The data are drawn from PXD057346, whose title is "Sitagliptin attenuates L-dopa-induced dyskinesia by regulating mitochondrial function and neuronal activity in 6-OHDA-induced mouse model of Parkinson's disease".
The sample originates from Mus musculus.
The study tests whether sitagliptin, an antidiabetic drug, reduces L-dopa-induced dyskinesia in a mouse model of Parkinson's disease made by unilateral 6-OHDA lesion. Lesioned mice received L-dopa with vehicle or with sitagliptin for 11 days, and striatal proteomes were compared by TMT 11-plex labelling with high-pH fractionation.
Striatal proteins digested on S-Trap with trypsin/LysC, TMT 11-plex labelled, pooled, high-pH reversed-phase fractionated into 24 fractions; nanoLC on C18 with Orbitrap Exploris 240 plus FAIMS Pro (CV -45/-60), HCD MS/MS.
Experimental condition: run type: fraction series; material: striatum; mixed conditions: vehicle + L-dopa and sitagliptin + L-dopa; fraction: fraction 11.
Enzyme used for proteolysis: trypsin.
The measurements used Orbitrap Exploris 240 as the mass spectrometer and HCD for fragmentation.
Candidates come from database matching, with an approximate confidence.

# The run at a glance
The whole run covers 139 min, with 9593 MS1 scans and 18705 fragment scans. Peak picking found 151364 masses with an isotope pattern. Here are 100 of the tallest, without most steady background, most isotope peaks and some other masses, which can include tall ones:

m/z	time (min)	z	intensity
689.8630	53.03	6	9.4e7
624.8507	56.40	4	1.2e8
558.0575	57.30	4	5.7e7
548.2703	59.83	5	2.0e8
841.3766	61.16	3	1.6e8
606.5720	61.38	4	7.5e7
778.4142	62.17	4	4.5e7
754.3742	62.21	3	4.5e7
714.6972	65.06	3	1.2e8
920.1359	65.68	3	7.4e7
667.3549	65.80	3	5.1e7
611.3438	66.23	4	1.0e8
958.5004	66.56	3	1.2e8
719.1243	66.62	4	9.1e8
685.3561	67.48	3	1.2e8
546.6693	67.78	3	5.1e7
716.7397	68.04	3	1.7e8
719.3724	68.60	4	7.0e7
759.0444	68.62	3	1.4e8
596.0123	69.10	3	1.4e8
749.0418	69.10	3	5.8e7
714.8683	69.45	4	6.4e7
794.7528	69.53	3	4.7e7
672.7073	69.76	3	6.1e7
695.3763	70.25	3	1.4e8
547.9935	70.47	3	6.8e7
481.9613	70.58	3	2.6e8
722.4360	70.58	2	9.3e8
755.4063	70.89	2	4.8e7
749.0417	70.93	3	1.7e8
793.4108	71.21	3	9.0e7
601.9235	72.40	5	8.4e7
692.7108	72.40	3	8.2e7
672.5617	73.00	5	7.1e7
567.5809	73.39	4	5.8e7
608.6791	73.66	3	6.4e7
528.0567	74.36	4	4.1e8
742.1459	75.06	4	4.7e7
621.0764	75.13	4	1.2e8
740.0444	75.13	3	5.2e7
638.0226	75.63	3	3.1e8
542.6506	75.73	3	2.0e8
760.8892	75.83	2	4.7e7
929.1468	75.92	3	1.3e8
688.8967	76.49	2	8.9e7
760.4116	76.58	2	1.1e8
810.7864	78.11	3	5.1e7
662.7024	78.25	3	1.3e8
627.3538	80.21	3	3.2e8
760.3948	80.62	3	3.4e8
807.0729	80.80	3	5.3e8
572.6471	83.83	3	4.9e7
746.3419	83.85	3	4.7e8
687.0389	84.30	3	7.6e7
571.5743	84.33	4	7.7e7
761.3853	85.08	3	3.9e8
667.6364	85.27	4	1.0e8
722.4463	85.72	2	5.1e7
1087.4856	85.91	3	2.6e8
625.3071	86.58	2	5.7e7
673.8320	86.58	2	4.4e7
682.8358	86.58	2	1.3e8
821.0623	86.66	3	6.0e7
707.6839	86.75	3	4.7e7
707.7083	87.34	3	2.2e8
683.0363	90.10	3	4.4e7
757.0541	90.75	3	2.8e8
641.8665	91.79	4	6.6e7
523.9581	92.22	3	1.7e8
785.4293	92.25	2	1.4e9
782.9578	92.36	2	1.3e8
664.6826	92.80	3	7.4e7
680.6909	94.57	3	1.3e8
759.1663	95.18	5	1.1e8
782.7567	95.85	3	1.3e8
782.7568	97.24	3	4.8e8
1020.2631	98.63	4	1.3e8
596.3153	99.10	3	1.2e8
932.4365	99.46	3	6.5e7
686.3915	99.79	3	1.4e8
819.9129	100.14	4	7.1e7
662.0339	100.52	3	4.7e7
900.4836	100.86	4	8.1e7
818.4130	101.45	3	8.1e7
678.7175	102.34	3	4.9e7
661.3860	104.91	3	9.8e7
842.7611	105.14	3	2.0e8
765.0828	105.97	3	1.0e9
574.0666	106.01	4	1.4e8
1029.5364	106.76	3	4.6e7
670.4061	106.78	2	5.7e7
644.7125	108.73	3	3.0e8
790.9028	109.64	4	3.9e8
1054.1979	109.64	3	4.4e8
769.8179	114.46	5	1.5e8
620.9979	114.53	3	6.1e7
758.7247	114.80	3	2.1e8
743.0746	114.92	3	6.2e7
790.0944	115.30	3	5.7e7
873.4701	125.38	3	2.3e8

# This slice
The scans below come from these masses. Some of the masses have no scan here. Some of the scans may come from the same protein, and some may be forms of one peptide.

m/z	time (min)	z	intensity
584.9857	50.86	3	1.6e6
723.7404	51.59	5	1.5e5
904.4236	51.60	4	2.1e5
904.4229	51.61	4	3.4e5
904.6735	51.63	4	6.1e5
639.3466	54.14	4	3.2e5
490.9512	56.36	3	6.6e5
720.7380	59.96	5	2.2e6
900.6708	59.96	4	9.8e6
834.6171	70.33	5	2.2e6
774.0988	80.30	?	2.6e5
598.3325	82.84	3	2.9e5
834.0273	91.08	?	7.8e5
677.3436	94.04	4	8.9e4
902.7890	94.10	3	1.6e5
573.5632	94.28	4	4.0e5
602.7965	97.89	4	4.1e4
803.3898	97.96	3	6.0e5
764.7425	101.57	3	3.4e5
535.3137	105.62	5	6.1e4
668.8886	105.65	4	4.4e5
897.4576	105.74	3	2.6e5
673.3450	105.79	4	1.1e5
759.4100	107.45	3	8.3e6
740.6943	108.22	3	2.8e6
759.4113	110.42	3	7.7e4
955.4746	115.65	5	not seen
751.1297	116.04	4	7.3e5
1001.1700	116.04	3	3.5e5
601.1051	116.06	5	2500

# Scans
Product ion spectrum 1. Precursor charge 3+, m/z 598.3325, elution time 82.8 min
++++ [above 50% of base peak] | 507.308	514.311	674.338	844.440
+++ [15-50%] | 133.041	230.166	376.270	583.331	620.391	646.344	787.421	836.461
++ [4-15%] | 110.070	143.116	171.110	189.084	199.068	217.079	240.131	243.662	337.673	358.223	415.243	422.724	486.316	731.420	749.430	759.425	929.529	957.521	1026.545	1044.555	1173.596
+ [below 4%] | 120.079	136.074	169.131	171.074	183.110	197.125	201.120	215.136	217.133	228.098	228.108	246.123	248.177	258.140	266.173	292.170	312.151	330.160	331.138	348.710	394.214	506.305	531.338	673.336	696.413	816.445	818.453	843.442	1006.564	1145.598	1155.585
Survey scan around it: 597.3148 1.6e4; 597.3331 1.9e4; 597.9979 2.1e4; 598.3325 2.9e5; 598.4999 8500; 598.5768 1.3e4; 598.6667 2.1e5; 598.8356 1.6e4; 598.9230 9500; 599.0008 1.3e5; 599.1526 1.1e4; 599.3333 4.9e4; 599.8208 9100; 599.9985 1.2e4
Peaks accounted for: 376.270 -> y_1 +K[+229.1629], 507.308 -> y_2 +M, 620.391 -> y_3 +I, 749.430 -> y_4 +E, 836.461 -> y_5 +S, 1006.564 -> y_7 +GL, 358.223 -> b_1 +[+229.1629]-Q, 415.243 -> b_2 +G, 514.311 -> b_3 +V, 674.338 -> b_4 +C[+57.0215], 787.421 -> b_5 +I, 844.440 -> b_6 +G, 957.521 -> b_7 +L, 1044.555 -> b_8 +S, 1173.596 -> b_9 +E, 731.420 -> y_4-18, 818.453 -> y_5-18, 1026.545 -> b_8-18, 1155.585 -> b_9-18, 486.316 -> a_3, 646.344 -> a_4, 759.425 -> a_5, 816.445 -> a_6, 929.529 -> a_7, 1145.598 -> a_9, 143.116 -> internal IG-28, 171.110 -> internal IG, 183.110 -> internal LS-18, 189.084 -> internal SE-28, 199.068 -> internal SE-18, 201.120 -> internal LS, 217.079 -> internal SE, 240.131 -> internal GLS-18, 258.140 -> internal GLS, 312.151 -> internal LSE-18, 330.160 -> internal LSE, 331.138 -> internal C[+57.0215]IG, 133.041 -> immonium C(cam), 230.166 -> tag ion
Matches: {"[+229.1629]-QGVC[+57.0215]IGLSEIMK[+229.1629]": "99%"}
From: Stalled ribosome sensor GCN1 (Gcn1, E9PVA8)

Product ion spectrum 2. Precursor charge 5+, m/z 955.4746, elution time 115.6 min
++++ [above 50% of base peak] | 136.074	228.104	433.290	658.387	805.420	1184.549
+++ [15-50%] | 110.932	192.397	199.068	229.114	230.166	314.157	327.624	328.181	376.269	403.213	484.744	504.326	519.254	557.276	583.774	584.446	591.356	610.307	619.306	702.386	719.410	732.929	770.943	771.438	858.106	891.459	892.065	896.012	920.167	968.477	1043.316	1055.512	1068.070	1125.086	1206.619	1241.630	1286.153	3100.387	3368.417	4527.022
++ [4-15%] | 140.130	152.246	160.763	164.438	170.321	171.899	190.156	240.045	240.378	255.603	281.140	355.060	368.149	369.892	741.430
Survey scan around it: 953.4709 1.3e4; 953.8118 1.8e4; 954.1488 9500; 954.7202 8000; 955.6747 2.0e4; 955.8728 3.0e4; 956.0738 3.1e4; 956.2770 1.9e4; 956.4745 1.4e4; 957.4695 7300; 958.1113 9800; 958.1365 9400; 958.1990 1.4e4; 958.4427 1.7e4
Peaks accounted for: 376.269 -> y_1 +K[+229.1629], 433.290 -> y_2 +G, 504.326 -> y_3 +A, 591.356 -> y_4 +S, 719.410 -> y_5 +Q, 891.459 -> y_7 +GD, 770.943 -> y_13(2+), 896.012 -> y_15(2+) +HL, 1068.070 -> y_18(2+) +TQD, 1125.086 -> y_19(2+) +N, 1206.619 -> y_20(2+) +Y, 658.387 -> b_4, 805.420 -> b_5 +M[+15.9949], 968.477 -> b_6 +Y, 1055.512 -> b_7 +S, 1184.549 -> b_8 +E, 702.386 -> y_5-17, 1241.630 -> y_21-17(2+), 328.181 -> internal VLD, 136.074 -> immonium Y, 230.166 -> tag ion, 771.438 -> y_13(2+) iso1
Matches: {"[+229.1629]-SLIDM[+15.9949]YSEVLDVLSDYDASYNTQDHLPRVVVVGDQSAGK[+229.1629]": "90%"}
From: Dynamin-like GTPase OPA1, mitochondrial (Opa1, P58281)

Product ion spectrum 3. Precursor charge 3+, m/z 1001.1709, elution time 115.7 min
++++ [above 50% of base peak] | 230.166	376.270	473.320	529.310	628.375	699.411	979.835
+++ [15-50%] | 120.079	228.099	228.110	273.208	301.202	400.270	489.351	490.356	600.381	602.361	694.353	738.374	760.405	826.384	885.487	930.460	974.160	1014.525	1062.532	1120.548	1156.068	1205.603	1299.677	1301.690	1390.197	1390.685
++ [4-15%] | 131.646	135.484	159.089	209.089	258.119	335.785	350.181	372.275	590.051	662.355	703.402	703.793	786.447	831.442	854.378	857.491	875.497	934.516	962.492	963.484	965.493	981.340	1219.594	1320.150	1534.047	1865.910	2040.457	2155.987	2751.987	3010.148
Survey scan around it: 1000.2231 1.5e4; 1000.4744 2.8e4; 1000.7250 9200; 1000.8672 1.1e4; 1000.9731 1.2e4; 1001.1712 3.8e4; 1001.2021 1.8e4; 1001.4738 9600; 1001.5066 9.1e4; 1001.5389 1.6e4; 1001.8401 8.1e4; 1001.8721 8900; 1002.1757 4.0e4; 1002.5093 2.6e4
Peaks accounted for: 376.270 -> y_1 +K[+229.1629], 473.320 -> y_2 +P, 602.361 -> y_3 +E, 703.402 -> y_4 +T, 694.353 -> y_9(2+), 301.202 -> b_1 +[+229.1629]-A, 400.270 -> b_2 +V, 529.310 -> b_3 +E, 628.375 -> b_4 +V, 699.411 -> b_5 +A, 885.487 -> b_6 +W, 1014.525 -> b_7 +E, 786.447 -> y_5-64, 662.355 -> y_9-64(2+), 273.208 -> a_1, 372.275 -> a_2, 600.381 -> a_4, 857.491 -> a_6, 979.835 -> precursor-64(3+), 120.079 -> immonium F, 159.089 -> immonium W, 230.166 -> tag ion
Matches: {"[+229.1629]-AVEVAWETLQEEFSRFM[+15.9949]TEPK[+229.1629]": "99%"}
From: Dynamin-like GTPase OPA1, mitochondrial (Opa1, P58281)

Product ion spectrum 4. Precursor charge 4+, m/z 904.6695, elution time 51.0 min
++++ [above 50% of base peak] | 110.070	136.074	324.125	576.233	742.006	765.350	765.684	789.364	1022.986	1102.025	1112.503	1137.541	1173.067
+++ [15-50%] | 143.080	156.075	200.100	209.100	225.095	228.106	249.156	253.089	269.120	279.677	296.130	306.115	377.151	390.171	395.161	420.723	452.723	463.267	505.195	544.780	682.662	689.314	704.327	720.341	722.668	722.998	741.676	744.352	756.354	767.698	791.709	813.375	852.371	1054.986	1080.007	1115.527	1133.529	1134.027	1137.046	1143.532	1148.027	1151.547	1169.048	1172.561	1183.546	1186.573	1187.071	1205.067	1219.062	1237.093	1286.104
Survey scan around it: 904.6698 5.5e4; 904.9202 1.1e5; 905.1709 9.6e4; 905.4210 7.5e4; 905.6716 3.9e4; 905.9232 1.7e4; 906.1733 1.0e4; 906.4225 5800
Peaks accounted for: 390.171 -> y_3 +HAY, 505.195 -> y_4 +N[+0.9840], 576.233 -> y_5 +A, 689.314 -> y_6 +I, 852.371 -> y_7 +Y, 452.723 -> b_6(2+), 544.780 -> b_8(2+) +LA, 1054.986 -> b_18(2+), 722.668 -> b_19(3+) +G, 741.676 -> b_20(3+) +G, 765.350 -> b_21(3+) +A, 200.100 -> internal GAA, 324.125 -> internal AN[+0.9840]H, 395.161 -> internal AN[+0.9840]HA, 110.070 -> immonium H, 136.074 -> immonium Y, 722.998 -> b_19(3+) iso1, 765.684 -> b_21(3+) iso1
Matches: {"[+229.1629]-RAEM[+15.9949]NGLAAQGRYEGSGDGGAAAQSLYIAN[+0.9840]HAY": "90%"}
From: Fructose-bisphosphate aldolase C (Aldoc, P05063)

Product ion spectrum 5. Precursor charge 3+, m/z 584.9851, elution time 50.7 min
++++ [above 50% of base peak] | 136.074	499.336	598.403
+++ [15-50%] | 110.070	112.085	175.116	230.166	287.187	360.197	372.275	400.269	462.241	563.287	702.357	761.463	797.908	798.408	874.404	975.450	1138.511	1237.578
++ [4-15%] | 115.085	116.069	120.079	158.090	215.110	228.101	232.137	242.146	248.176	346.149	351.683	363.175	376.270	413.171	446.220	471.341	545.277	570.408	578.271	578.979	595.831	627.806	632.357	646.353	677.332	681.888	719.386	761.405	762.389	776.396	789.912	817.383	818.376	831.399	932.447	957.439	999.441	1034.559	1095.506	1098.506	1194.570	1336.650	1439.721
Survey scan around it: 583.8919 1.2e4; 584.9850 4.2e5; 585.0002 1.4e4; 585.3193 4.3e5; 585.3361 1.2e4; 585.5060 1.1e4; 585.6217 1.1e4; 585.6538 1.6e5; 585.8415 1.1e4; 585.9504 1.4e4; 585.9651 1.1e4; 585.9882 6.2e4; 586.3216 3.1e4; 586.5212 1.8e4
Peaks accounted for: 175.116 -> y_1 +R, 232.137 -> y_2 +G, 363.175 -> y_3 +M, 462.241 -> y_4 +V, 563.287 -> y_5 +T, 719.386 -> y_6 +R, 360.197 -> y_6(2+), 446.220 -> y_8(2+) +GD, 578.271 -> y_10(2+) +YT, 627.806 -> y_11(2+) +V, 287.187 -> b_1 +[+229.1629]-G, 400.269 -> b_2 +I, 499.336 -> b_3 +V, 598.403 -> b_4 +V, 761.463 -> b_5 +Y, 1034.559 -> b_8 +TGD, 595.831 -> b_9(2+) +R, 646.353 -> b_10(2+) +T, 761.405 -> b_12(2+) +VM, 789.912 -> b_13(2+) +G, 158.090 -> y_1-17, 215.110 -> y_2-17, 346.149 -> y_3-17, 545.277 -> y_5-18, 702.357 -> y_6-17, 351.683 -> y_6-17(2+), 817.383 -> y_7-17, 874.404 -> y_8-17, 975.450 -> y_9-17, 1138.511 -> y_10-17, 1237.578 -> y_11-17, 1336.650 -> y_12-17, 372.275 -> a_2, 471.341 -> a_3, 570.408 -> a_4, 578.979 -> precursor-18(3+), 112.085 -> immonium R-17, 136.074 -> immonium Y, 230.166 -> tag ion
Matches: {"[+229.1629]-GIVVYTGDRTVMGR": "99%"}
From: Sodium/potassium-transporting ATPase subunit alpha-1 (Atp1a1, Q8VDN2)

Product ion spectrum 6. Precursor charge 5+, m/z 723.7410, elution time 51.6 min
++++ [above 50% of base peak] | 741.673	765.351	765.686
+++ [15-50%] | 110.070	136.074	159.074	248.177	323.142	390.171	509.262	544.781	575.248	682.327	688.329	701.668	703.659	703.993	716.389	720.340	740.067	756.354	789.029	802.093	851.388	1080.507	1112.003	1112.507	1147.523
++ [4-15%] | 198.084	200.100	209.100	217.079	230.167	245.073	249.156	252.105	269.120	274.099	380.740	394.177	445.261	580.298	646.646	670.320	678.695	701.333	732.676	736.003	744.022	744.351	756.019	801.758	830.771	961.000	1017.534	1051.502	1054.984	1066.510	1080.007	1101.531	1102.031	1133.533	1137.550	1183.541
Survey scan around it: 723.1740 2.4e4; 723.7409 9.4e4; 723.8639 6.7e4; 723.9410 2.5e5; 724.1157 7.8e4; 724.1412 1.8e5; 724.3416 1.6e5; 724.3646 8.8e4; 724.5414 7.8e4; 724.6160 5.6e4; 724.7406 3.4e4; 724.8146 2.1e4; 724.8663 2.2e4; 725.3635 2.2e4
Against scan 4, this peptide measures about 0.98 Da lighter. The peaks in common include that scan's b_8(2+), b_18(2+), b_20(3+), b_21(3+) and y_3. Shifted by that mass: that scan's y_5 to 575.248, y_6 to 688.329, y_7 to 851.388.
Peaks accounted for: 390.171 -> y_3 +HAY, 575.248 -> y_5 +AN, 688.329 -> y_6 +I, 851.388 -> y_7 +Y, 1051.502 -> y_9 +SL, 509.262 -> b_7(2+), 544.781 -> b_8(2+) +A, 580.298 -> b_9(2+) +A, 1054.984 -> b_18(2+), 703.659 -> b_18(3+), 1112.003 -> b_20(2+) +GG, 741.673 -> b_20(3+), 1147.523 -> b_21(2+) +A, 765.351 -> b_21(3+), 789.029 -> b_22(3+) +A, 720.340 -> precursor-17(5+), 200.100 -> internal GAA, 274.099 -> internal EGS, 323.142 -> internal ANH, 394.177 -> internal ANHA, 110.070 -> immonium H, 136.074 -> immonium Y, 230.167 -> tag ion, 703.993 -> b_18(3+) iso1, 765.686 -> b_21(3+) iso1, 1112.507 -> b_20(2+) iso1
Matches: {"[+229.1629]-RAEM[+15.9949]NGLAAQGRYEGSGDGGAAAQSLYIANHAY": "90%"}
From: Fructose-bisphosphate aldolase C (Aldoc, P05063)

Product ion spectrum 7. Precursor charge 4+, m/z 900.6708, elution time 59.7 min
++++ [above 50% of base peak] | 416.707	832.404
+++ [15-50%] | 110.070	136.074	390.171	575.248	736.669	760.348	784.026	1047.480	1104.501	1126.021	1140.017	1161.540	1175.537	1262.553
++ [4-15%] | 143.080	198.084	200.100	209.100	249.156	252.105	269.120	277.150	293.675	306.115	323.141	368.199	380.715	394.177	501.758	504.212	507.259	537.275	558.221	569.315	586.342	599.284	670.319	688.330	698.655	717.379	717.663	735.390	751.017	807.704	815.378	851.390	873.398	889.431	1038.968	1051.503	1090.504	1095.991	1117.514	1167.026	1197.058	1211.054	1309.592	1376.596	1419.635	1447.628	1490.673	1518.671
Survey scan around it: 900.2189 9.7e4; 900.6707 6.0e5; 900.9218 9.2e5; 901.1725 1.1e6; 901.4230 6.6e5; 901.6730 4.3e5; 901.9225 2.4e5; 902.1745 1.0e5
Compared with scan 6, this peptide measures about 15.01 Da lighter. The peaks in common include scan 6's y_3, y_5, y_6, y_7 and y_9. Shifted by that mass, divided by the ion's charge: scan 6's b_7(2+) to 501.758, b_8(2+) to 537.275, b_18(2+) to 1047.480, b_18(3+) to 698.655, b_20(2+) to 1104.501.
Peaks accounted for: 390.171 -> y_3 +HAY, 504.212 -> y_4 +N, 575.248 -> y_5 +A, 688.330 -> y_6 +I, 851.390 -> y_7 +Y, 1051.503 -> y_9 +SL, 586.342 -> b_3 +[+229.1629]-RAE, 293.675 -> b_3(2+), 717.379 -> b_4 +M, 832.404 -> b_5 +N[+0.9840], 416.707 -> b_5(2+), 889.431 -> b_6 +G, 501.758 -> b_7(2+) +L, 537.275 -> b_8(2+) +A, 1047.480 -> b_18(2+), 698.655 -> b_18(3+), 717.663 -> b_19(3+) +G, 1104.501 -> b_20(2+) +G, 736.669 -> b_20(3+), 1140.017 -> b_21(2+) +A, 760.348 -> b_21(3+), 1175.537 -> b_22(2+) +A, 784.026 -> b_22(3+), 1211.054 -> b_23(2+) +A, 807.704 -> b_23(3+), 558.221 -> y_5-17, 1161.540 -> y_10-18, 569.315 -> b_3-17, 815.378 -> b_5-17, 1038.968 -> b_18-17(2+), 1095.991 -> b_20-17(2+), 1167.026 -> b_22-17(2+), 1309.592 -> b_25-18(2+), 143.080 -> internal AA, 200.100 -> internal AQ, 209.100 -> internal HA, 249.156 -> internal LY-28, 252.105 -> internal NH, 277.150 -> internal LY, 323.141 -> internal ANH, 394.177 -> internal ANHA, 110.070 -> immonium H, 136.074 -> immonium Y
Matches: {"[+229.1629]-RAEMN[+0.9840]GLAAQGRYEGSGDGGAAAQSLYIANHAY": "99%"}
From: Fructose-bisphosphate aldolase C (Aldoc, P05063)

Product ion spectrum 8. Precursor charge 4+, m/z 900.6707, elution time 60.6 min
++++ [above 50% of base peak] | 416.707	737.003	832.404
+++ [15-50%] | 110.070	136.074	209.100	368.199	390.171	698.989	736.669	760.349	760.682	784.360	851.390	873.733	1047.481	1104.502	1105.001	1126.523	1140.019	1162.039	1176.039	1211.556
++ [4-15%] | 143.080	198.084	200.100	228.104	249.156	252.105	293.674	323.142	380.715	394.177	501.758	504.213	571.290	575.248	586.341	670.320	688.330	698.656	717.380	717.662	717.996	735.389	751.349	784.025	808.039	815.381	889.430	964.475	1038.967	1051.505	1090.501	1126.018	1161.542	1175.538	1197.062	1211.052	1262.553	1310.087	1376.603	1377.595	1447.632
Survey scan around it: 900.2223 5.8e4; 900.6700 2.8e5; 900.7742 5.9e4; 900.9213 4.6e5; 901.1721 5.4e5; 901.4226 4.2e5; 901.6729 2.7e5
The same precursor as scan 7. Shared peaks include that scan's b_22(3+), b_23(2+), y_3, y_4, y_5, y_6, y_7 and y_9.
Peaks accounted for: 390.171 -> y_3 +HAY, 504.213 -> y_4 +N, 575.248 -> y_5 +A, 688.330 -> y_6 +I, 851.390 -> y_7 +Y, 964.475 -> y_8 +L, 1051.505 -> y_9 +S, 586.341 -> b_3 +[+229.1629]-RAE, 293.674 -> b_3(2+), 717.380 -> b_4 +M, 832.404 -> b_5 +N[+0.9840], 416.707 -> b_5(2+), 889.430 -> b_6 +G, 501.758 -> b_7(2+) +L, 1047.481 -> b_18(2+), 698.656 -> b_18(3+), 717.662 -> b_19(3+) +G, 1104.502 -> b_20(2+) +G, 736.669 -> b_20(3+), 1140.019 -> b_21(2+) +A, 760.349 -> b_21(3+), 1175.538 -> b_22(2+) +A, 784.025 -> b_22(3+), 1211.052 -> b_23(2+) +A, 1161.542 -> y_10-18, 815.381 -> b_5-17, 1038.967 -> b_18-17(2+), 1310.087 -> b_25-17(2+), 143.080 -> internal AA, 200.100 -> internal AQ, 209.100 -> internal HA, 252.105 -> internal NH, 323.142 -> internal ANH, 394.177 -> internal ANHA, 110.070 -> immonium H, 136.074 -> immonium Y, 698.989 -> b_18(3+) iso1, 717.996 -> b_19(3+) iso1, 737.003 -> b_20(3+) iso1, 784.360 -> b_22(3+) iso1, 1105.001 -> b_20(2+) iso1, 1176.039 -> b_22(2+) iso1, 1211.556 -> b_23(2+) iso1
Matches: {"[+229.1629]-RAEMN[+0.9840]GLAAQGRYEGSGDGGAAAQSLYIANHAY": "99%"}
From: Fructose-bisphosphate aldolase C (Aldoc, P05063)

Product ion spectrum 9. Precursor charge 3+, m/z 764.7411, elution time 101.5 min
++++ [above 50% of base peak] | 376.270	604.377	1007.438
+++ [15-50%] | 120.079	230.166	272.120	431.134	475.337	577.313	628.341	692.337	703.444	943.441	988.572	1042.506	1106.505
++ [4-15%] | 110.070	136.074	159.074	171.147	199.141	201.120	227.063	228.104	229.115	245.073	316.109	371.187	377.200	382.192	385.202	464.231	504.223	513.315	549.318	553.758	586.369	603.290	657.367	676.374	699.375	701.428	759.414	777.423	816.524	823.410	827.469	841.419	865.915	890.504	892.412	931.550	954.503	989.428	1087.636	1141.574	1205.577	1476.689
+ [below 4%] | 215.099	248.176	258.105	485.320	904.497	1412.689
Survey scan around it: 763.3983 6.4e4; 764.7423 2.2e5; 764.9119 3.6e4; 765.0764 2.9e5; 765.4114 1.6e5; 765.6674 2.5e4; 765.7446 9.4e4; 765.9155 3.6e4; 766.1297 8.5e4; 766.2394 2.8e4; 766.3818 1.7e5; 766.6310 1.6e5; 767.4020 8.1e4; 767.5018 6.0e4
Peaks accounted for: 376.270 -> y_1 +K[+229.1629], 475.337 -> y_2 +V, 604.377 -> y_3 +E, 703.444 -> y_4 +V, 816.524 -> y_5 +L, 931.550 -> y_6 +D, 988.572 -> y_7 +G, 1087.636 -> y_8 +V, 377.200 -> b_1 +[+229.1629]-M[+15.9949], 464.231 -> b_2 +S, 577.313 -> b_3 +I, 692.337 -> b_4 +N[+0.9840], 892.412 -> b_6 +AE, 1007.438 -> b_7 +D, 1106.505 -> b_8 +V, 1205.577 -> b_9 +V, 1476.689 -> b_12 +VGD, 586.369 -> y_3-18, 513.315 -> b_3-64, 628.341 -> b_4-64, 699.375 -> b_5-64, 943.441 -> b_7-64, 989.428 -> b_7-18, 1042.506 -> b_8-64, 1141.574 -> b_9-64, 1412.689 -> b_12-64, 549.318 -> a_3, 171.147 -> internal VV-28, 199.141 -> internal VV, 201.120 -> internal SI, 215.099 -> internal DV, 227.063 -> internal ED-18, 229.115 -> internal IN[+0.9840], 245.073 -> internal ED, 272.120 -> internal VGD, 316.109 -> internal N[+0.9840]AE, 371.187 -> internal VVGD, 385.202 -> internal VGDL, 431.134 -> internal N[+0.9840]AED, 230.166 -> tag ion
Matches: {"[+229.1629]-M[+15.9949]SIN[+0.9840]AEDVVVGDLVEVK[+229.1629]": "99%"}
From: Sodium/potassium-transporting ATPase subunit alpha-1 (Atp1a1, Q8VDN2)

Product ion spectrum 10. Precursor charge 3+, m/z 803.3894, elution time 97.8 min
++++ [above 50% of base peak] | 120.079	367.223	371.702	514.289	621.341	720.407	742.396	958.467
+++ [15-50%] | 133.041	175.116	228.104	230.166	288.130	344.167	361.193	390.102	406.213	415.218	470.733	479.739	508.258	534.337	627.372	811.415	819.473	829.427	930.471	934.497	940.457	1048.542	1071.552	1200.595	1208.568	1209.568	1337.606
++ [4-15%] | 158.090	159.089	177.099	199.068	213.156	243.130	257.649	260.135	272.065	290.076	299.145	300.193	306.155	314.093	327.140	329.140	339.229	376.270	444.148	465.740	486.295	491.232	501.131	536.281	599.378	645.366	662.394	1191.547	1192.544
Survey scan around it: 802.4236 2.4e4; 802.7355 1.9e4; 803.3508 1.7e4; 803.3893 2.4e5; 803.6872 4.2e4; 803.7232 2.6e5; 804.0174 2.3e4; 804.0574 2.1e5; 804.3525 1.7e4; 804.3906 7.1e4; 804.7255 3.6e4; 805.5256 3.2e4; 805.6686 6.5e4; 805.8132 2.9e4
Peaks accounted for: 175.116 -> y_1 +R, 361.193 -> y_2 +W, 508.258 -> y_3 +F, 621.341 -> y_4 +L, 720.407 -> y_5 +V, 819.473 -> y_6 +V, 934.497 -> y_7 +D, 1048.542 -> y_8 +N, 1208.568 -> y_9 +C[+57.0215], 1337.606 -> y_10 +E, 367.223 -> b_1 +[+229.1629]-H, 514.289 -> b_2 +F, 257.649 -> b_2(2+), 627.372 -> b_3 +I, 742.396 -> b_4 +D, 371.702 -> b_4(2+), 829.427 -> b_5 +S, 415.218 -> b_5(2+), 958.467 -> b_6 +E, 479.739 -> b_6(2+), 1071.552 -> b_7 +L, 536.281 -> b_7(2+), 1200.595 -> b_8 +E, 158.090 -> y_1-17, 344.167 -> y_2-17, 491.232 -> y_3-17, 1191.547 -> y_9-17, 811.415 -> b_5-18, 406.213 -> b_5-18(2+), 940.457 -> b_6-18, 470.733 -> b_6-18(2+), 339.229 -> a_1, 486.295 -> a_2, 599.378 -> a_3, 930.471 -> a_6, 213.156 -> internal VL, 243.130 -> internal EL, 272.065 -> internal EC[+57.0215]-18, 290.076 -> internal EC[+57.0215], 329.140 -> internal NDV, 390.102 -> internal C[+57.0215]ND, 120.079 -> immonium F, 133.041 -> immonium C(cam), 159.089 -> immonium W, 230.166 -> tag ion, 1192.544 -> y_9-17 iso1, 1209.568 -> y_9 iso1
Matches: {"[+229.1629]-HFIDSELEC[+57.0215]NDVVLFWR": "99%"}
From: Dynamin-like GTPase OPA1, mitochondrial (Opa1, P58281)

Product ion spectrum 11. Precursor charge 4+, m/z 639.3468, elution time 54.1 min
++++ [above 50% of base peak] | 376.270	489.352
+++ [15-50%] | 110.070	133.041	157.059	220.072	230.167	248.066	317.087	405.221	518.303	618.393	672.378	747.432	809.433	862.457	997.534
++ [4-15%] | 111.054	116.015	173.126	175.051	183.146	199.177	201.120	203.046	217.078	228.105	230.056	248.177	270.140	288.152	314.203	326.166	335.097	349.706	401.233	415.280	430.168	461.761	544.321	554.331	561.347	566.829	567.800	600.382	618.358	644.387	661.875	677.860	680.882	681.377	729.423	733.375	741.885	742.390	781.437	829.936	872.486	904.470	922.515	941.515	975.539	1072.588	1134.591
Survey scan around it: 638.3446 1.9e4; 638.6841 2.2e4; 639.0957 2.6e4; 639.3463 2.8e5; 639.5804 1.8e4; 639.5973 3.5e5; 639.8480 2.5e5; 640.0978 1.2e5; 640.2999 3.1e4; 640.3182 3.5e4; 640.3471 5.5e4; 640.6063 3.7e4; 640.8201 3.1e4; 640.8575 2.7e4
Peaks accounted for: 376.270 -> y_1 +K[+229.1629], 489.352 -> y_2 +L, 618.393 -> y_3 +E, 747.432 -> y_4 +E, 862.457 -> y_5 +D, 975.539 -> y_6 +L, 1072.588 -> y_7 +P, 872.486 -> y_11(2+), 248.066 -> b_2 +C[+57.0215]S, 335.097 -> b_3 +S, 677.860 -> b_10(2+), 741.885 -> b_11(2+) +Q, 904.470 -> b_14(2+) +PLD, 600.382 -> y_3-18, 729.423 -> y_4-18, 230.056 -> b_2-18, 317.087 -> b_3-18, 430.168 -> b_4-18, 733.375 -> b_11-17(2+), 133.041 -> a_1, 220.072 -> a_2, 173.126 -> internal SI-28, 201.120 -> internal SI, 270.140 -> internal SSI-18, 288.152 -> internal SSI, 314.203 -> internal SIL, 326.166 -> internal PLD, 401.233 -> internal SSIL, 415.280 -> internal GK[+229.1629], 544.321 -> internal GK[+229.1629]E, 672.378 -> internal GK[+229.1629]EQ, 681.377 -> internal HGK[+229.1629]E, 110.070 -> immonium H, 230.167 -> tag ion, 742.390 -> b_11(2+) iso1
Matches: {"C[+57.0215]SSILLHGK[+229.1629]EQPLDEELK[+229.1629]": "99%"}
From: Sodium/potassium-transporting ATPase subunit alpha-1 (Atp1a1, Q8VDN2)

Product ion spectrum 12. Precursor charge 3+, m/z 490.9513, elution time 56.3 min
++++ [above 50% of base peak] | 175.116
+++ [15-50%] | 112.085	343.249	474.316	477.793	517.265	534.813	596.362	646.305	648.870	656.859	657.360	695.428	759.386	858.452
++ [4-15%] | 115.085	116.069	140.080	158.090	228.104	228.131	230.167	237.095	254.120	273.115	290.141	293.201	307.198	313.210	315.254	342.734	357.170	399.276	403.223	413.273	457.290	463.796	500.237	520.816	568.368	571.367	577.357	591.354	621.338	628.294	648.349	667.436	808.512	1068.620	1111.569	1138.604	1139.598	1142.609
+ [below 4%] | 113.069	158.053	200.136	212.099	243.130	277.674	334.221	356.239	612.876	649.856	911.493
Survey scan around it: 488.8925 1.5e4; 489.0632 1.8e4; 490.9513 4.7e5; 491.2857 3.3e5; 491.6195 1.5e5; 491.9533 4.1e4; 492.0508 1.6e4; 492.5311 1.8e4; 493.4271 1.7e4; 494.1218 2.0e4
Peaks accounted for: 175.116 -> y_1 +R, 290.141 -> y_2 +D, 403.223 -> y_3 +L, 517.265 -> y_4 +N, 646.305 -> y_5 +E, 759.386 -> y_6 +L, 858.452 -> y_7 +V, 343.249 -> b_1 +[+229.1629]-L, 457.290 -> b_2 +N, 307.198 -> b_3(2+) +R, 413.273 -> b_5(2+) +VL, 477.793 -> b_6(2+) +E, 1068.620 -> b_7 +N, 534.813 -> b_7(2+), 591.354 -> b_8(2+) +L, 648.870 -> b_9(2+) +D, 158.090 -> y_1-17, 273.115 -> y_2-17, 500.237 -> y_4-17, 628.294 -> y_5-18, 1111.569 -> y_9-17, 596.362 -> b_3-17, 695.428 -> b_4-17, 808.512 -> b_5-17, 315.254 -> a_1, 200.136 -> internal NL-28, 228.131 -> internal NL, 243.130 -> internal LE, 357.170 -> internal LEN, 112.085 -> immonium R-17, 230.167 -> tag ion
Matches: {"[+229.1629]-LNRVLENLDR": "99%"}
From: BRI3-binding protein (Bri3bp, Q8BXV2)

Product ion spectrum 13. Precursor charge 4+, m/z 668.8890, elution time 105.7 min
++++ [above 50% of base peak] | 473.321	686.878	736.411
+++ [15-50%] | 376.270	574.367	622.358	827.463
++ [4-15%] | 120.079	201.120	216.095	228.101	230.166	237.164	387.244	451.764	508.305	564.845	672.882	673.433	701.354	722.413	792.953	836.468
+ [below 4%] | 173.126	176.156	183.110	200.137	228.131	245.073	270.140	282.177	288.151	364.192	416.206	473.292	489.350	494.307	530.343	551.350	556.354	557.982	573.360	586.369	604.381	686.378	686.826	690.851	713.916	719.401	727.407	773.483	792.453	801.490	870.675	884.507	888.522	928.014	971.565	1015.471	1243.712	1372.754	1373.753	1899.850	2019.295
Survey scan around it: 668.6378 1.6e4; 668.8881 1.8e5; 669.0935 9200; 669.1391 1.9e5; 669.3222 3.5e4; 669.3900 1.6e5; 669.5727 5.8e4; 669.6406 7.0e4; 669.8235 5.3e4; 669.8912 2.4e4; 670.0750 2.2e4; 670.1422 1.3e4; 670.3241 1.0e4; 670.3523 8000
Peaks accounted for: 376.270 -> y_1 +K[+229.1629], 473.321 -> y_2 +P, 237.164 -> y_2(2+), 574.367 -> y_3 +T, 673.433 -> y_4 +V, 801.490 -> y_5 +Q, 888.522 -> y_6 +S, 773.483 -> b_3 +[+229.1629]-AK[+229.1629]N[+0.9840], 387.244 -> b_3(2+), 451.764 -> b_4(2+) +E, 508.305 -> b_5(2+) +I, 564.845 -> b_6(2+) +L, 1243.712 -> b_7 +D, 622.358 -> b_7(2+), 1372.754 -> b_8 +E, 686.878 -> b_8(2+), 736.411 -> b_9(2+) +V, 792.953 -> b_10(2+) +I, 836.468 -> b_11(2+) +S, 556.354 -> y_3-18, 884.507 -> b_4-18, 727.407 -> b_9-18(2+), 827.463 -> b_11-18(2+), 928.014 -> b_13-17(2+), 173.126 -> internal IS-28, 183.110 -> internal IS-18, 200.137 -> internal QV-28, 201.120 -> internal IS, 216.095 -> internal SQ, 228.131 -> internal QV, 245.073 -> internal N[+0.9840]E, 270.140 -> internal SLS-18, 288.151 -> internal SLS, 416.206 -> internal SLSQ, 230.166 -> tag ion, 1373.753 -> b_8 iso1
Matches: {"[+229.1629]-AK[+229.1629]N[+0.9840]EILDEVISLSQVTPK[+229.1629]": "98%"}
From: Dynamin-like GTPase OPA1, mitochondrial (Opa1, P58281)

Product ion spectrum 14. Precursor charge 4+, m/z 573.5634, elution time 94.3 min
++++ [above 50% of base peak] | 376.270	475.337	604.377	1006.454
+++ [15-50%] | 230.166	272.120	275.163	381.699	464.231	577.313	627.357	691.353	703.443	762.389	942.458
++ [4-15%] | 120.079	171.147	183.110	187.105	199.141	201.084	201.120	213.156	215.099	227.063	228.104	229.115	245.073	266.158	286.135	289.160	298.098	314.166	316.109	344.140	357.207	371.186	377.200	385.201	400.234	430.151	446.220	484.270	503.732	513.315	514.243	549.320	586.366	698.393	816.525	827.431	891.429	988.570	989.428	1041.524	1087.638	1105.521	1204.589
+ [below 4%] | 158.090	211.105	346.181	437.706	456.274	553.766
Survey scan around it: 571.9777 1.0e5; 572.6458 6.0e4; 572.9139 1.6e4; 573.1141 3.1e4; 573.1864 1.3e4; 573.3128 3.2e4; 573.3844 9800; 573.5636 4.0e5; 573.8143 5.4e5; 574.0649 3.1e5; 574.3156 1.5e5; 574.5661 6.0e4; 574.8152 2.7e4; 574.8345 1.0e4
Against scan 9, this peptide measures about 0.98 Da lighter. Recurring here: that scan's b_3, y_1, y_2, y_3, y_4, y_5, y_7 and y_8. Moved by the same mass: scan 9's b_4 to 691.353, b_6 to 891.429, b_7 to 1006.454, b_8 to 1105.521, b_9 to 1204.589.
Peaks accounted for: 376.270 -> y_1 +K[+229.1629], 475.337 -> y_2 +V, 604.377 -> y_3 +E, 703.443 -> y_4 +V, 816.525 -> y_5 +L, 988.570 -> y_7 +GD, 1087.638 -> y_8 +V, 377.200 -> b_1 +[+229.1629]-M[+15.9949], 464.231 -> b_2 +S, 577.313 -> b_3 +I, 691.353 -> b_4 +N, 762.389 -> b_5 +A, 891.429 -> b_6 +E, 1006.454 -> b_7 +D, 1105.521 -> b_8 +V, 1204.589 -> b_9 +V, 586.366 -> y_3-18, 400.234 -> b_2-64, 446.220 -> b_2-18, 513.315 -> b_3-64, 627.357 -> b_4-64, 698.393 -> b_5-64, 827.431 -> b_6-64, 942.458 -> b_7-64, 989.428 -> b_7-17, 1041.524 -> b_8-64, 549.320 -> a_3, 171.147 -> internal VV-28, 183.110 -> internal SI-18, 187.105 -> internal DV-28, 199.141 -> internal VV, 201.084 -> internal AE, 201.120 -> internal SI, 213.156 -> internal LV, 215.099 -> internal DV, 227.063 -> internal ED-18, 229.115 -> internal DL, 245.073 -> internal ED, 272.120 -> internal VGD, 286.135 -> internal GDL, 298.098 -> internal AED-18, 314.166 -> internal DVV, 316.109 -> internal AED, 344.140 -> internal EDV, 371.186 -> internal VVGD, 385.201 -> internal VGDL, 430.151 -> internal NAED, 230.166 -> tag ion
Matches: {"[+229.1629]-M[+15.9949]SINAEDVVVGDLVEVK[+229.1629]": "99%"}
From: Sodium/potassium-transporting ATPase subunit alpha-1 (Atp1a1, Q8VDN2)

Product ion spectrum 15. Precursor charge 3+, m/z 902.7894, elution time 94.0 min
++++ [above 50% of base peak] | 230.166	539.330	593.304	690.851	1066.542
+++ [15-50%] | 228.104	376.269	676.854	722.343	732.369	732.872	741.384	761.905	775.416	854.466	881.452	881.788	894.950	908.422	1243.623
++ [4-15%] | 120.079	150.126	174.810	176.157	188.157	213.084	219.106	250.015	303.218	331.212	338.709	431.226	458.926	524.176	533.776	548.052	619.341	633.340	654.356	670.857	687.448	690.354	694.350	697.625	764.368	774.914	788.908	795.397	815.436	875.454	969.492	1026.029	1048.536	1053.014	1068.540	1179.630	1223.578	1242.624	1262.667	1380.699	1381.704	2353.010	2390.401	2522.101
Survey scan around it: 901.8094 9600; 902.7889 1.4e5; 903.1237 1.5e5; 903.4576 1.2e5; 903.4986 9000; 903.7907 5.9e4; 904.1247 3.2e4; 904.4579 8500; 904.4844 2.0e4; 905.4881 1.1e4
Peaks accounted for: 376.269 -> y_1 +K[+229.1629], 539.330 -> y_2 +Y, 654.356 -> y_3 +D, 741.384 -> y_4 +S, 854.466 -> y_5 +L, 969.492 -> y_6 +D, 1066.542 -> y_7 +P, 533.776 -> y_7(2+), 1179.630 -> y_8 +I, 331.212 -> b_1 +[+229.1629]-T, 593.304 -> b_3 +FD, 722.343 -> b_4 +E, 908.422 -> b_5 +W, 633.340 -> b_6(2+) +K[+229.1629], 1380.699 -> b_7 +D, 690.851 -> b_7(2+), 764.368 -> b_8(2+) +M[+15.9949], 1048.536 -> y_7-18, 1262.667 -> y_9-64, 303.218 -> a_1, 694.350 -> a_4, 881.452 -> precursor-64(3+), 213.084 -> internal PD, 120.079 -> immonium F, 230.166 -> tag ion, 881.788 -> precursor-64(3+) iso1, 1381.704 -> b_7 iso1
Matches: {"[+229.1629]-TFDEWK[+229.1629]DM[+15.9949]IPDLSDYK[+229.1629]": "99%"}
From: Dynamin-like GTPase OPA1, mitochondrial (Opa1, P58281)

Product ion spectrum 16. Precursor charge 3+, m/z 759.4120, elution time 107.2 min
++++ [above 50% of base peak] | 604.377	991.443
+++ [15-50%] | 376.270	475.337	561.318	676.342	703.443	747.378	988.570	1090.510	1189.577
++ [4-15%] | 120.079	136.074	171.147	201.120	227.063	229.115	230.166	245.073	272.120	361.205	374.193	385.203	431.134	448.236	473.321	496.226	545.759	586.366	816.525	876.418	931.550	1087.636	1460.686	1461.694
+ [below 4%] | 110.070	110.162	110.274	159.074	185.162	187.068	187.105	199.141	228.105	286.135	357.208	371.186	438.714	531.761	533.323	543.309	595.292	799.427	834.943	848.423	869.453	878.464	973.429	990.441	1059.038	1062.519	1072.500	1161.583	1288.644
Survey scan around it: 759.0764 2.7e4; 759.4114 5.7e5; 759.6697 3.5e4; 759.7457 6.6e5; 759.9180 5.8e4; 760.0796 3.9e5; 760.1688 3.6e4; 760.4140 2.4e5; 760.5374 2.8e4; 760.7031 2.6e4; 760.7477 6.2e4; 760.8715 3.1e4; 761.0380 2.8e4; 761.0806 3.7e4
Against scan 9, this peptide measures about 15.99 Da lighter. Shared peaks include scan 9's y_1, y_2, y_3, y_4, y_5, y_6, y_7 and y_8. Shifted by that mass: scan 9's b_1 to 361.205, b_2 to 448.236, b_3 to 561.318, b_4 to 676.342, b_6 to 876.418.
Peaks accounted for: 376.270 -> y_1 +K[+229.1629], 475.337 -> y_2 +V, 604.377 -> y_3 +E, 703.443 -> y_4 +V, 816.525 -> y_5 +L, 931.550 -> y_6 +D, 988.570 -> y_7 +G, 1087.636 -> y_8 +V, 361.205 -> b_1 +[+229.1629]-M, 448.236 -> b_2 +S, 561.318 -> b_3 +I, 676.342 -> b_4 +N[+0.9840], 747.378 -> b_5 +A, 876.418 -> b_6 +E, 991.443 -> b_7 +D, 1090.510 -> b_8 +V, 1189.577 -> b_9 +V, 1288.644 -> b_10 +V, 1460.686 -> b_12 +GD, 586.366 -> y_3-18, 543.309 -> b_3-18, 973.429 -> b_7-18, 1072.500 -> b_8-18, 533.323 -> a_3, 848.423 -> a_6, 1062.519 -> a_8, 1161.583 -> a_9, 159.074 -> internal N[+0.9840]A-28, 171.147 -> internal VV-28, 187.068 -> internal N[+0.9840]A, 199.141 -> internal VV, 201.120 -> internal SI, 227.063 -> internal ED-18, 229.115 -> internal IN[+0.9840], 245.073 -> internal ED, 272.120 -> internal VGD, 286.135 -> internal GDL, 371.186 -> internal VVGD, 385.203 -> internal VGDL, 431.134 -> internal N[+0.9840]AED, 230.166 -> tag ion, 1461.694 -> b_12 iso1
Matches: {"[+229.1629]-MSIN[+0.9840]AEDVVVGDLVEVK[+229.1629]": "99%"}
From: Sodium/potassium-transporting ATPase subunit alpha-1 (Atp1a1, Q8VDN2)

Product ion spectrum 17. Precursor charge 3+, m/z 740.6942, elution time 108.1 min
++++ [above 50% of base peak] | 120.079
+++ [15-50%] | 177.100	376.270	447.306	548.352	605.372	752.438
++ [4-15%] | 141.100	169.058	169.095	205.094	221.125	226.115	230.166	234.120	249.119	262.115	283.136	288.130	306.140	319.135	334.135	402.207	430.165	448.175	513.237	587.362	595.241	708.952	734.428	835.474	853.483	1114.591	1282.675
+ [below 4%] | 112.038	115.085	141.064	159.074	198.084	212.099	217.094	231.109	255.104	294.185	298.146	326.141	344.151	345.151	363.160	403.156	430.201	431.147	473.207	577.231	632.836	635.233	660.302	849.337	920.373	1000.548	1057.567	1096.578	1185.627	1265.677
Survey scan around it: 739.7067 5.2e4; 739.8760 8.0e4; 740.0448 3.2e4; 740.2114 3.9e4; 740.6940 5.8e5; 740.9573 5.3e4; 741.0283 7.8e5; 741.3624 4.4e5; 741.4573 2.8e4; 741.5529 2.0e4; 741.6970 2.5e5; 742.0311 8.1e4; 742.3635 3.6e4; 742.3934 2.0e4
Peaks accounted for: 376.270 -> y_1 +K[+229.1629], 447.306 -> y_2 +A, 548.352 -> y_3 +T, 605.372 -> y_4 +G, 752.438 -> y_5 +F, 853.483 -> y_6 +T, 1000.548 -> y_7 +F, 1057.567 -> y_8 +G, 1114.591 -> y_9 +G, 1185.627 -> y_10 +A, 1282.675 -> y_11 +P, 334.135 -> b_3 +[+42.0106]-SGF, 448.175 -> b_4 +N, 595.241 -> b_5 +F, 587.362 -> y_4-18, 294.185 -> y_4-18(2+), 734.428 -> y_5-18, 835.474 -> y_6-18, 1096.578 -> y_9-18, 632.836 -> y_11-18(2+), 169.058 -> b_2-18, 430.165 -> b_4-18, 431.147 -> b_4-17, 577.231 -> b_5-18, 635.233 -> b_6-17, 849.337 -> b_9-18, 920.373 -> b_10-18, 159.074 -> a_2, 306.140 -> a_3, 141.100 -> internal AP-28, 169.095 -> internal AP, 177.100 -> internal GF-28, 205.094 -> internal GF, 221.125 -> internal FT-28, 226.115 -> internal GAP, 231.109 -> internal FT-18, 234.120 -> internal FN-28, 249.119 -> internal FT, 262.115 -> internal FN, 283.136 -> internal PAGG, 319.135 -> internal GFN, 363.160 -> internal FGGT, 430.201 -> internal PAGGF, 120.079 -> immonium F, 230.166 -> tag ion
Matches: {"[+42.0106]-SGFNFGGTGAPAGGFTFGTAK[+229.1629]": "99%"}
From: Nuclear pore glycoprotein p62 (Nup62, Q63850)

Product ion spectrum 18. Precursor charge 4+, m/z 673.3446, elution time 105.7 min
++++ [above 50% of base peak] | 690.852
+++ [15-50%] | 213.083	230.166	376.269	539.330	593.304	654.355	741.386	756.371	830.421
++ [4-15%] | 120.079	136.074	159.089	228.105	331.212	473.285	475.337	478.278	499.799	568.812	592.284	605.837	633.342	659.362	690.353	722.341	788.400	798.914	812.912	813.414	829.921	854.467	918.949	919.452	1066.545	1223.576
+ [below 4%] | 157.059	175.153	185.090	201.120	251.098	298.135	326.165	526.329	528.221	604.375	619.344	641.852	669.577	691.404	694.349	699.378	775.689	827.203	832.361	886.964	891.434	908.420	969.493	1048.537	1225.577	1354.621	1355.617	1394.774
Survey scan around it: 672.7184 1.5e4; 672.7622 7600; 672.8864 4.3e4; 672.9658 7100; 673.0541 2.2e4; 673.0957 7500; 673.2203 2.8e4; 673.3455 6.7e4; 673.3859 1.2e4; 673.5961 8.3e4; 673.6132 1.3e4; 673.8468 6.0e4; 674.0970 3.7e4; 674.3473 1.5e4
Compared with scan 15, this peptide measures about 16.00 Da lighter. Recurring here: that scan's b_7(2+), y_1, y_2, y_3, y_4, y_5, y_6 and y_7. Shifted by that mass, divided by the ion's charge: that scan's b_8(2+) to 756.371.
Peaks accounted for: 376.269 -> y_1 +K[+229.1629], 539.330 -> y_2 +Y, 654.355 -> y_3 +D, 741.386 -> y_4 +S, 854.467 -> y_5 +L, 969.493 -> y_6 +D, 1066.545 -> y_7 +P, 331.212 -> b_1 +[+229.1629]-T, 478.278 -> b_2 +F, 593.304 -> b_3 +D, 722.341 -> b_4 +E, 908.420 -> b_5 +W, 633.342 -> b_6(2+) +K[+229.1629], 690.852 -> b_7(2+) +D, 756.371 -> b_8(2+) +M, 812.912 -> b_9(2+) +I, 918.949 -> b_11(2+) +PD, 1048.537 -> y_7-18, 694.349 -> a_4, 185.090 -> internal PD-28, 201.120 -> internal LS, 213.083 -> internal PD, 326.165 -> internal IPD, 473.285 -> internal K[+229.1629]D, 528.221 -> internal PDLSD, 659.362 -> internal WK[+229.1629]D, 788.400 -> internal DEWK[+229.1629], 120.079 -> immonium F, 136.074 -> immonium Y, 159.089 -> immonium W, 230.166 -> tag ion, 813.414 -> b_9(2+) iso1, 919.452 -> b_11(2+) iso1
Matches: {"[+229.1629]-TFDEWK[+229.1629]DMIPDLSDYK[+229.1629]": "99%"}
From: Dynamin-like GTPase OPA1, mitochondrial (Opa1, P58281)

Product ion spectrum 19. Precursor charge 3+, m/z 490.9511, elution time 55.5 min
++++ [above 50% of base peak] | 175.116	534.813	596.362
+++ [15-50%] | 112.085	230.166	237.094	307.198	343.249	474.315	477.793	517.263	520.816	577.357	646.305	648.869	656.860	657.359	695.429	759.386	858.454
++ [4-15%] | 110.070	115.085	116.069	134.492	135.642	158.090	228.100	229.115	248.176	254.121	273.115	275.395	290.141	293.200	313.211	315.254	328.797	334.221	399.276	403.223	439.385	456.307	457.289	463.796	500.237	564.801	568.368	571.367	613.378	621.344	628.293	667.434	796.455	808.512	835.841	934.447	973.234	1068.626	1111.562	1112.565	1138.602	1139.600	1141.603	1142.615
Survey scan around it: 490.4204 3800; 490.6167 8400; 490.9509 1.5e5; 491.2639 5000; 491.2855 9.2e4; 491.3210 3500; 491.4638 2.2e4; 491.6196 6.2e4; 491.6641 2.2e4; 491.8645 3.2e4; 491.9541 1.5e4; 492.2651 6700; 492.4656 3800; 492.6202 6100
The same precursor as scan 12. Shared peaks include that scan's b_9(2+), y_1, y_2, y_3, y_4, y_5, y_6 and y_7.
Peaks accounted for: 175.116 -> y_1 +R, 290.141 -> y_2 +D, 403.223 -> y_3 +L, 517.263 -> y_4 +N, 646.305 -> y_5 +E, 759.386 -> y_6 +L, 858.454 -> y_7 +V, 564.801 -> y_9(2+) +NR, 343.249 -> b_1 +[+229.1629]-L, 457.289 -> b_2 +N, 307.198 -> b_3(2+) +R, 477.793 -> b_6(2+) +VLE, 1068.626 -> b_7 +N, 534.813 -> b_7(2+), 648.869 -> b_9(2+) +LD, 158.090 -> y_1-17, 273.115 -> y_2-17, 500.237 -> y_4-17, 628.293 -> y_5-18, 1111.562 -> y_9-17, 596.362 -> b_3-17, 695.429 -> b_4-17, 808.512 -> b_5-17, 315.254 -> a_1, 229.115 -> internal LD, 112.085 -> immonium R-17, 230.166 -> tag ion, 1112.565 -> y_9-17 iso1
Matches: {"[+229.1629]-LNRVLENLDR": "99%"}
From: BRI3-binding protein (Bri3bp, Q8BXV2)

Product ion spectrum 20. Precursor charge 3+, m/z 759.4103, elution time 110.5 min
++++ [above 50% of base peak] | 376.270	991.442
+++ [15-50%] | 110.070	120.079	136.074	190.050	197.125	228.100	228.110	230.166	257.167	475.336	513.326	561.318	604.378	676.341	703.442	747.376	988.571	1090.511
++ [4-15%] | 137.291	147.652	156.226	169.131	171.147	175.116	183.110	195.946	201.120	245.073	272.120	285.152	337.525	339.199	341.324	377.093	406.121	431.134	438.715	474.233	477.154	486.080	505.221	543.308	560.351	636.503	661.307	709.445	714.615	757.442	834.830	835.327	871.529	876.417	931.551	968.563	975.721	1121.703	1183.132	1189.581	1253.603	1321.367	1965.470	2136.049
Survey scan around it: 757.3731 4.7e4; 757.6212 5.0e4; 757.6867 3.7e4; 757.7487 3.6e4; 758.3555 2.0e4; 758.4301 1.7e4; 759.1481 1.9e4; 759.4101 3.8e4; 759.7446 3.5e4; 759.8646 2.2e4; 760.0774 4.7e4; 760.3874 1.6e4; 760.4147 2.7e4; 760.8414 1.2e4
Same precursor as scan 16, but 3 min later. The peaks in common include that scan's b_8, b_9, y_1, y_2, y_3, y_4, y_6 and y_7.
Peaks accounted for: 376.270 -> y_1 +K[+229.1629], 475.336 -> y_2 +V, 604.378 -> y_3 +E, 703.442 -> y_4 +V, 931.551 -> y_6 +DL, 988.571 -> y_7 +G, 561.318 -> b_3 +[+229.1629]-MSI, 676.341 -> b_4 +N[+0.9840], 747.376 -> b_5 +A, 876.417 -> b_6 +E, 991.442 -> b_7 +D, 1090.511 -> b_8 +V, 1189.581 -> b_9 +V, 543.308 -> b_3-18, 183.110 -> internal SI-18, 201.120 -> internal SI, 245.073 -> internal ED, 272.120 -> internal VGD, 431.134 -> internal N[+0.9840]AED, 230.166 -> tag ion
Matches: {"[+229.1629]-MSIN[+0.9840]AEDVVVGDLVEVK[+229.1629]": "99%"}
From: Sodium/potassium-transporting ATPase subunit alpha-1 (Atp1a1, Q8VDN2)

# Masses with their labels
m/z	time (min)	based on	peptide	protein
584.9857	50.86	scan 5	[+229.1629]-GIVVYTGDRTVMGR	Atp1a1
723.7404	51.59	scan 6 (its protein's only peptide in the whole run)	[+229.1629]-RAEM[+15.9949]NGLAAQGRYEGSGDGGAAAQSLYIANHAY	Aldoc (rests on one peptide)
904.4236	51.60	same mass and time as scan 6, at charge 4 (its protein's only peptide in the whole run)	[+229.1629]-RAEM[+15.9949]NGLAAQGRYEGSGDGGAAAQSLYIANHAY	Aldoc (rests on one peptide)
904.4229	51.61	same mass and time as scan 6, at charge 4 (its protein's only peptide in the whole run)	[+229.1629]-RAEM[+15.9949]NGLAAQGRYEGSGDGGAAAQSLYIANHAY	Aldoc (rests on one peptide)
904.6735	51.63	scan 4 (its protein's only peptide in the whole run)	[+229.1629]-RAEM[+15.9949]NGLAAQGRYEGSGDGGAAAQSLYIAN[+0.9840]HAY	Aldoc (rests on one peptide)
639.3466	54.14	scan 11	C[+57.0215]SSILLHGK[+229.1629]EQPLDEELK[+229.1629]	Atp1a1
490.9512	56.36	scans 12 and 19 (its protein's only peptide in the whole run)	[+229.1629]-LNRVLENLDR	Bri3bp (rests on one peptide)
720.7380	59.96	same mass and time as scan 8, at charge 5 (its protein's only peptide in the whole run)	[+229.1629]-RAEMN[+0.9840]GLAAQGRYEGSGDGGAAAQSLYIANHAY	Aldoc (rests on one peptide)
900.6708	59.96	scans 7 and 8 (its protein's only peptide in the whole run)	[+229.1629]-RAEMN[+0.9840]GLAAQGRYEGSGDGGAAAQSLYIANHAY	Aldoc (rests on one peptide)
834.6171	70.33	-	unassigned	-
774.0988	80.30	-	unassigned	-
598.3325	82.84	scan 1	[+229.1629]-QGVC[+57.0215]IGLSEIMK[+229.1629]	Gcn1
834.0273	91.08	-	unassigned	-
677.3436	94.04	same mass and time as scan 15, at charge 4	[+229.1629]-TFDEWK[+229.1629]DM[+15.9949]IPDLSDYK[+229.1629]	Opa1
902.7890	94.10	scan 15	[+229.1629]-TFDEWK[+229.1629]DM[+15.9949]IPDLSDYK[+229.1629]	Opa1
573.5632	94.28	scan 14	[+229.1629]-M[+15.9949]SINAEDVVVGDLVEVK[+229.1629]	Atp1a1
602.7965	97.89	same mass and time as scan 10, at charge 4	[+229.1629]-HFIDSELEC[+57.0215]NDVVLFWR	Opa1
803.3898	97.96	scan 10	[+229.1629]-HFIDSELEC[+57.0215]NDVVLFWR	Opa1
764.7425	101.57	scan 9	[+229.1629]-M[+15.9949]SIN[+0.9840]AEDVVVGDLVEVK[+229.1629]	Atp1a1
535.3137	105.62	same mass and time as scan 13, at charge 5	[+229.1629]-AK[+229.1629]N[+0.9840]EILDEVISLSQVTPK[+229.1629]	Opa1
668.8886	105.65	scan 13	[+229.1629]-AK[+229.1629]N[+0.9840]EILDEVISLSQVTPK[+229.1629]	Opa1
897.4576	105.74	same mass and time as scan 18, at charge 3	[+229.1629]-TFDEWK[+229.1629]DMIPDLSDYK[+229.1629]	Opa1
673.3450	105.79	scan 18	[+229.1629]-TFDEWK[+229.1629]DMIPDLSDYK[+229.1629]	Opa1
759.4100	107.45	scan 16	[+229.1629]-MSIN[+0.9840]AEDVVVGDLVEVK[+229.1629]	Atp1a1
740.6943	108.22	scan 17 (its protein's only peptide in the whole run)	[+42.0106]-SGFNFGGTGAPAGGFTFGTAK[+229.1629]	Nup62 (rests on one peptide)
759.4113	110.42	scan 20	[+229.1629]-MSIN[+0.9840]AEDVVVGDLVEVK[+229.1629]	Atp1a1
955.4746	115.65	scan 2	[+229.1629]-SLIDM[+15.9949]YSEVLDVLSDYDASYNTQDHLPRVVVVGDQSAGK[+229.1629]	Opa1
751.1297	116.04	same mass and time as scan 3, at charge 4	[+229.1629]-AVEVAWETLQEEFSRFM[+15.9949]TEPK[+229.1629]	Opa1
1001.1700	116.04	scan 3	[+229.1629]-AVEVAWETLQEEFSRFM[+15.9949]TEPK[+229.1629]	Opa1
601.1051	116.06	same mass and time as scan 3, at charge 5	[+229.1629]-AVEVAWETLQEEFSRFM[+15.9949]TEPK[+229.1629]	Opa1

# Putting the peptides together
- Scans 2, 3, 10, 13, 15 and 18: 5 peptides of Dynamin-like GTPase OPA1, mitochondrial (Opa1, P58281). These scans cover residues 118-133, 263-301, 597-614, 669-689 and 866-882 of its 960 residues.
- Scans 5, 9, 11, 14, 16 and 20: 3 peptides of Sodium/potassium-transporting ATPase subunit alpha-1 (Atp1a1, Q8VDN2). These scans cover residues 178-194, 256-269 and 518-535 of its 1023 residues.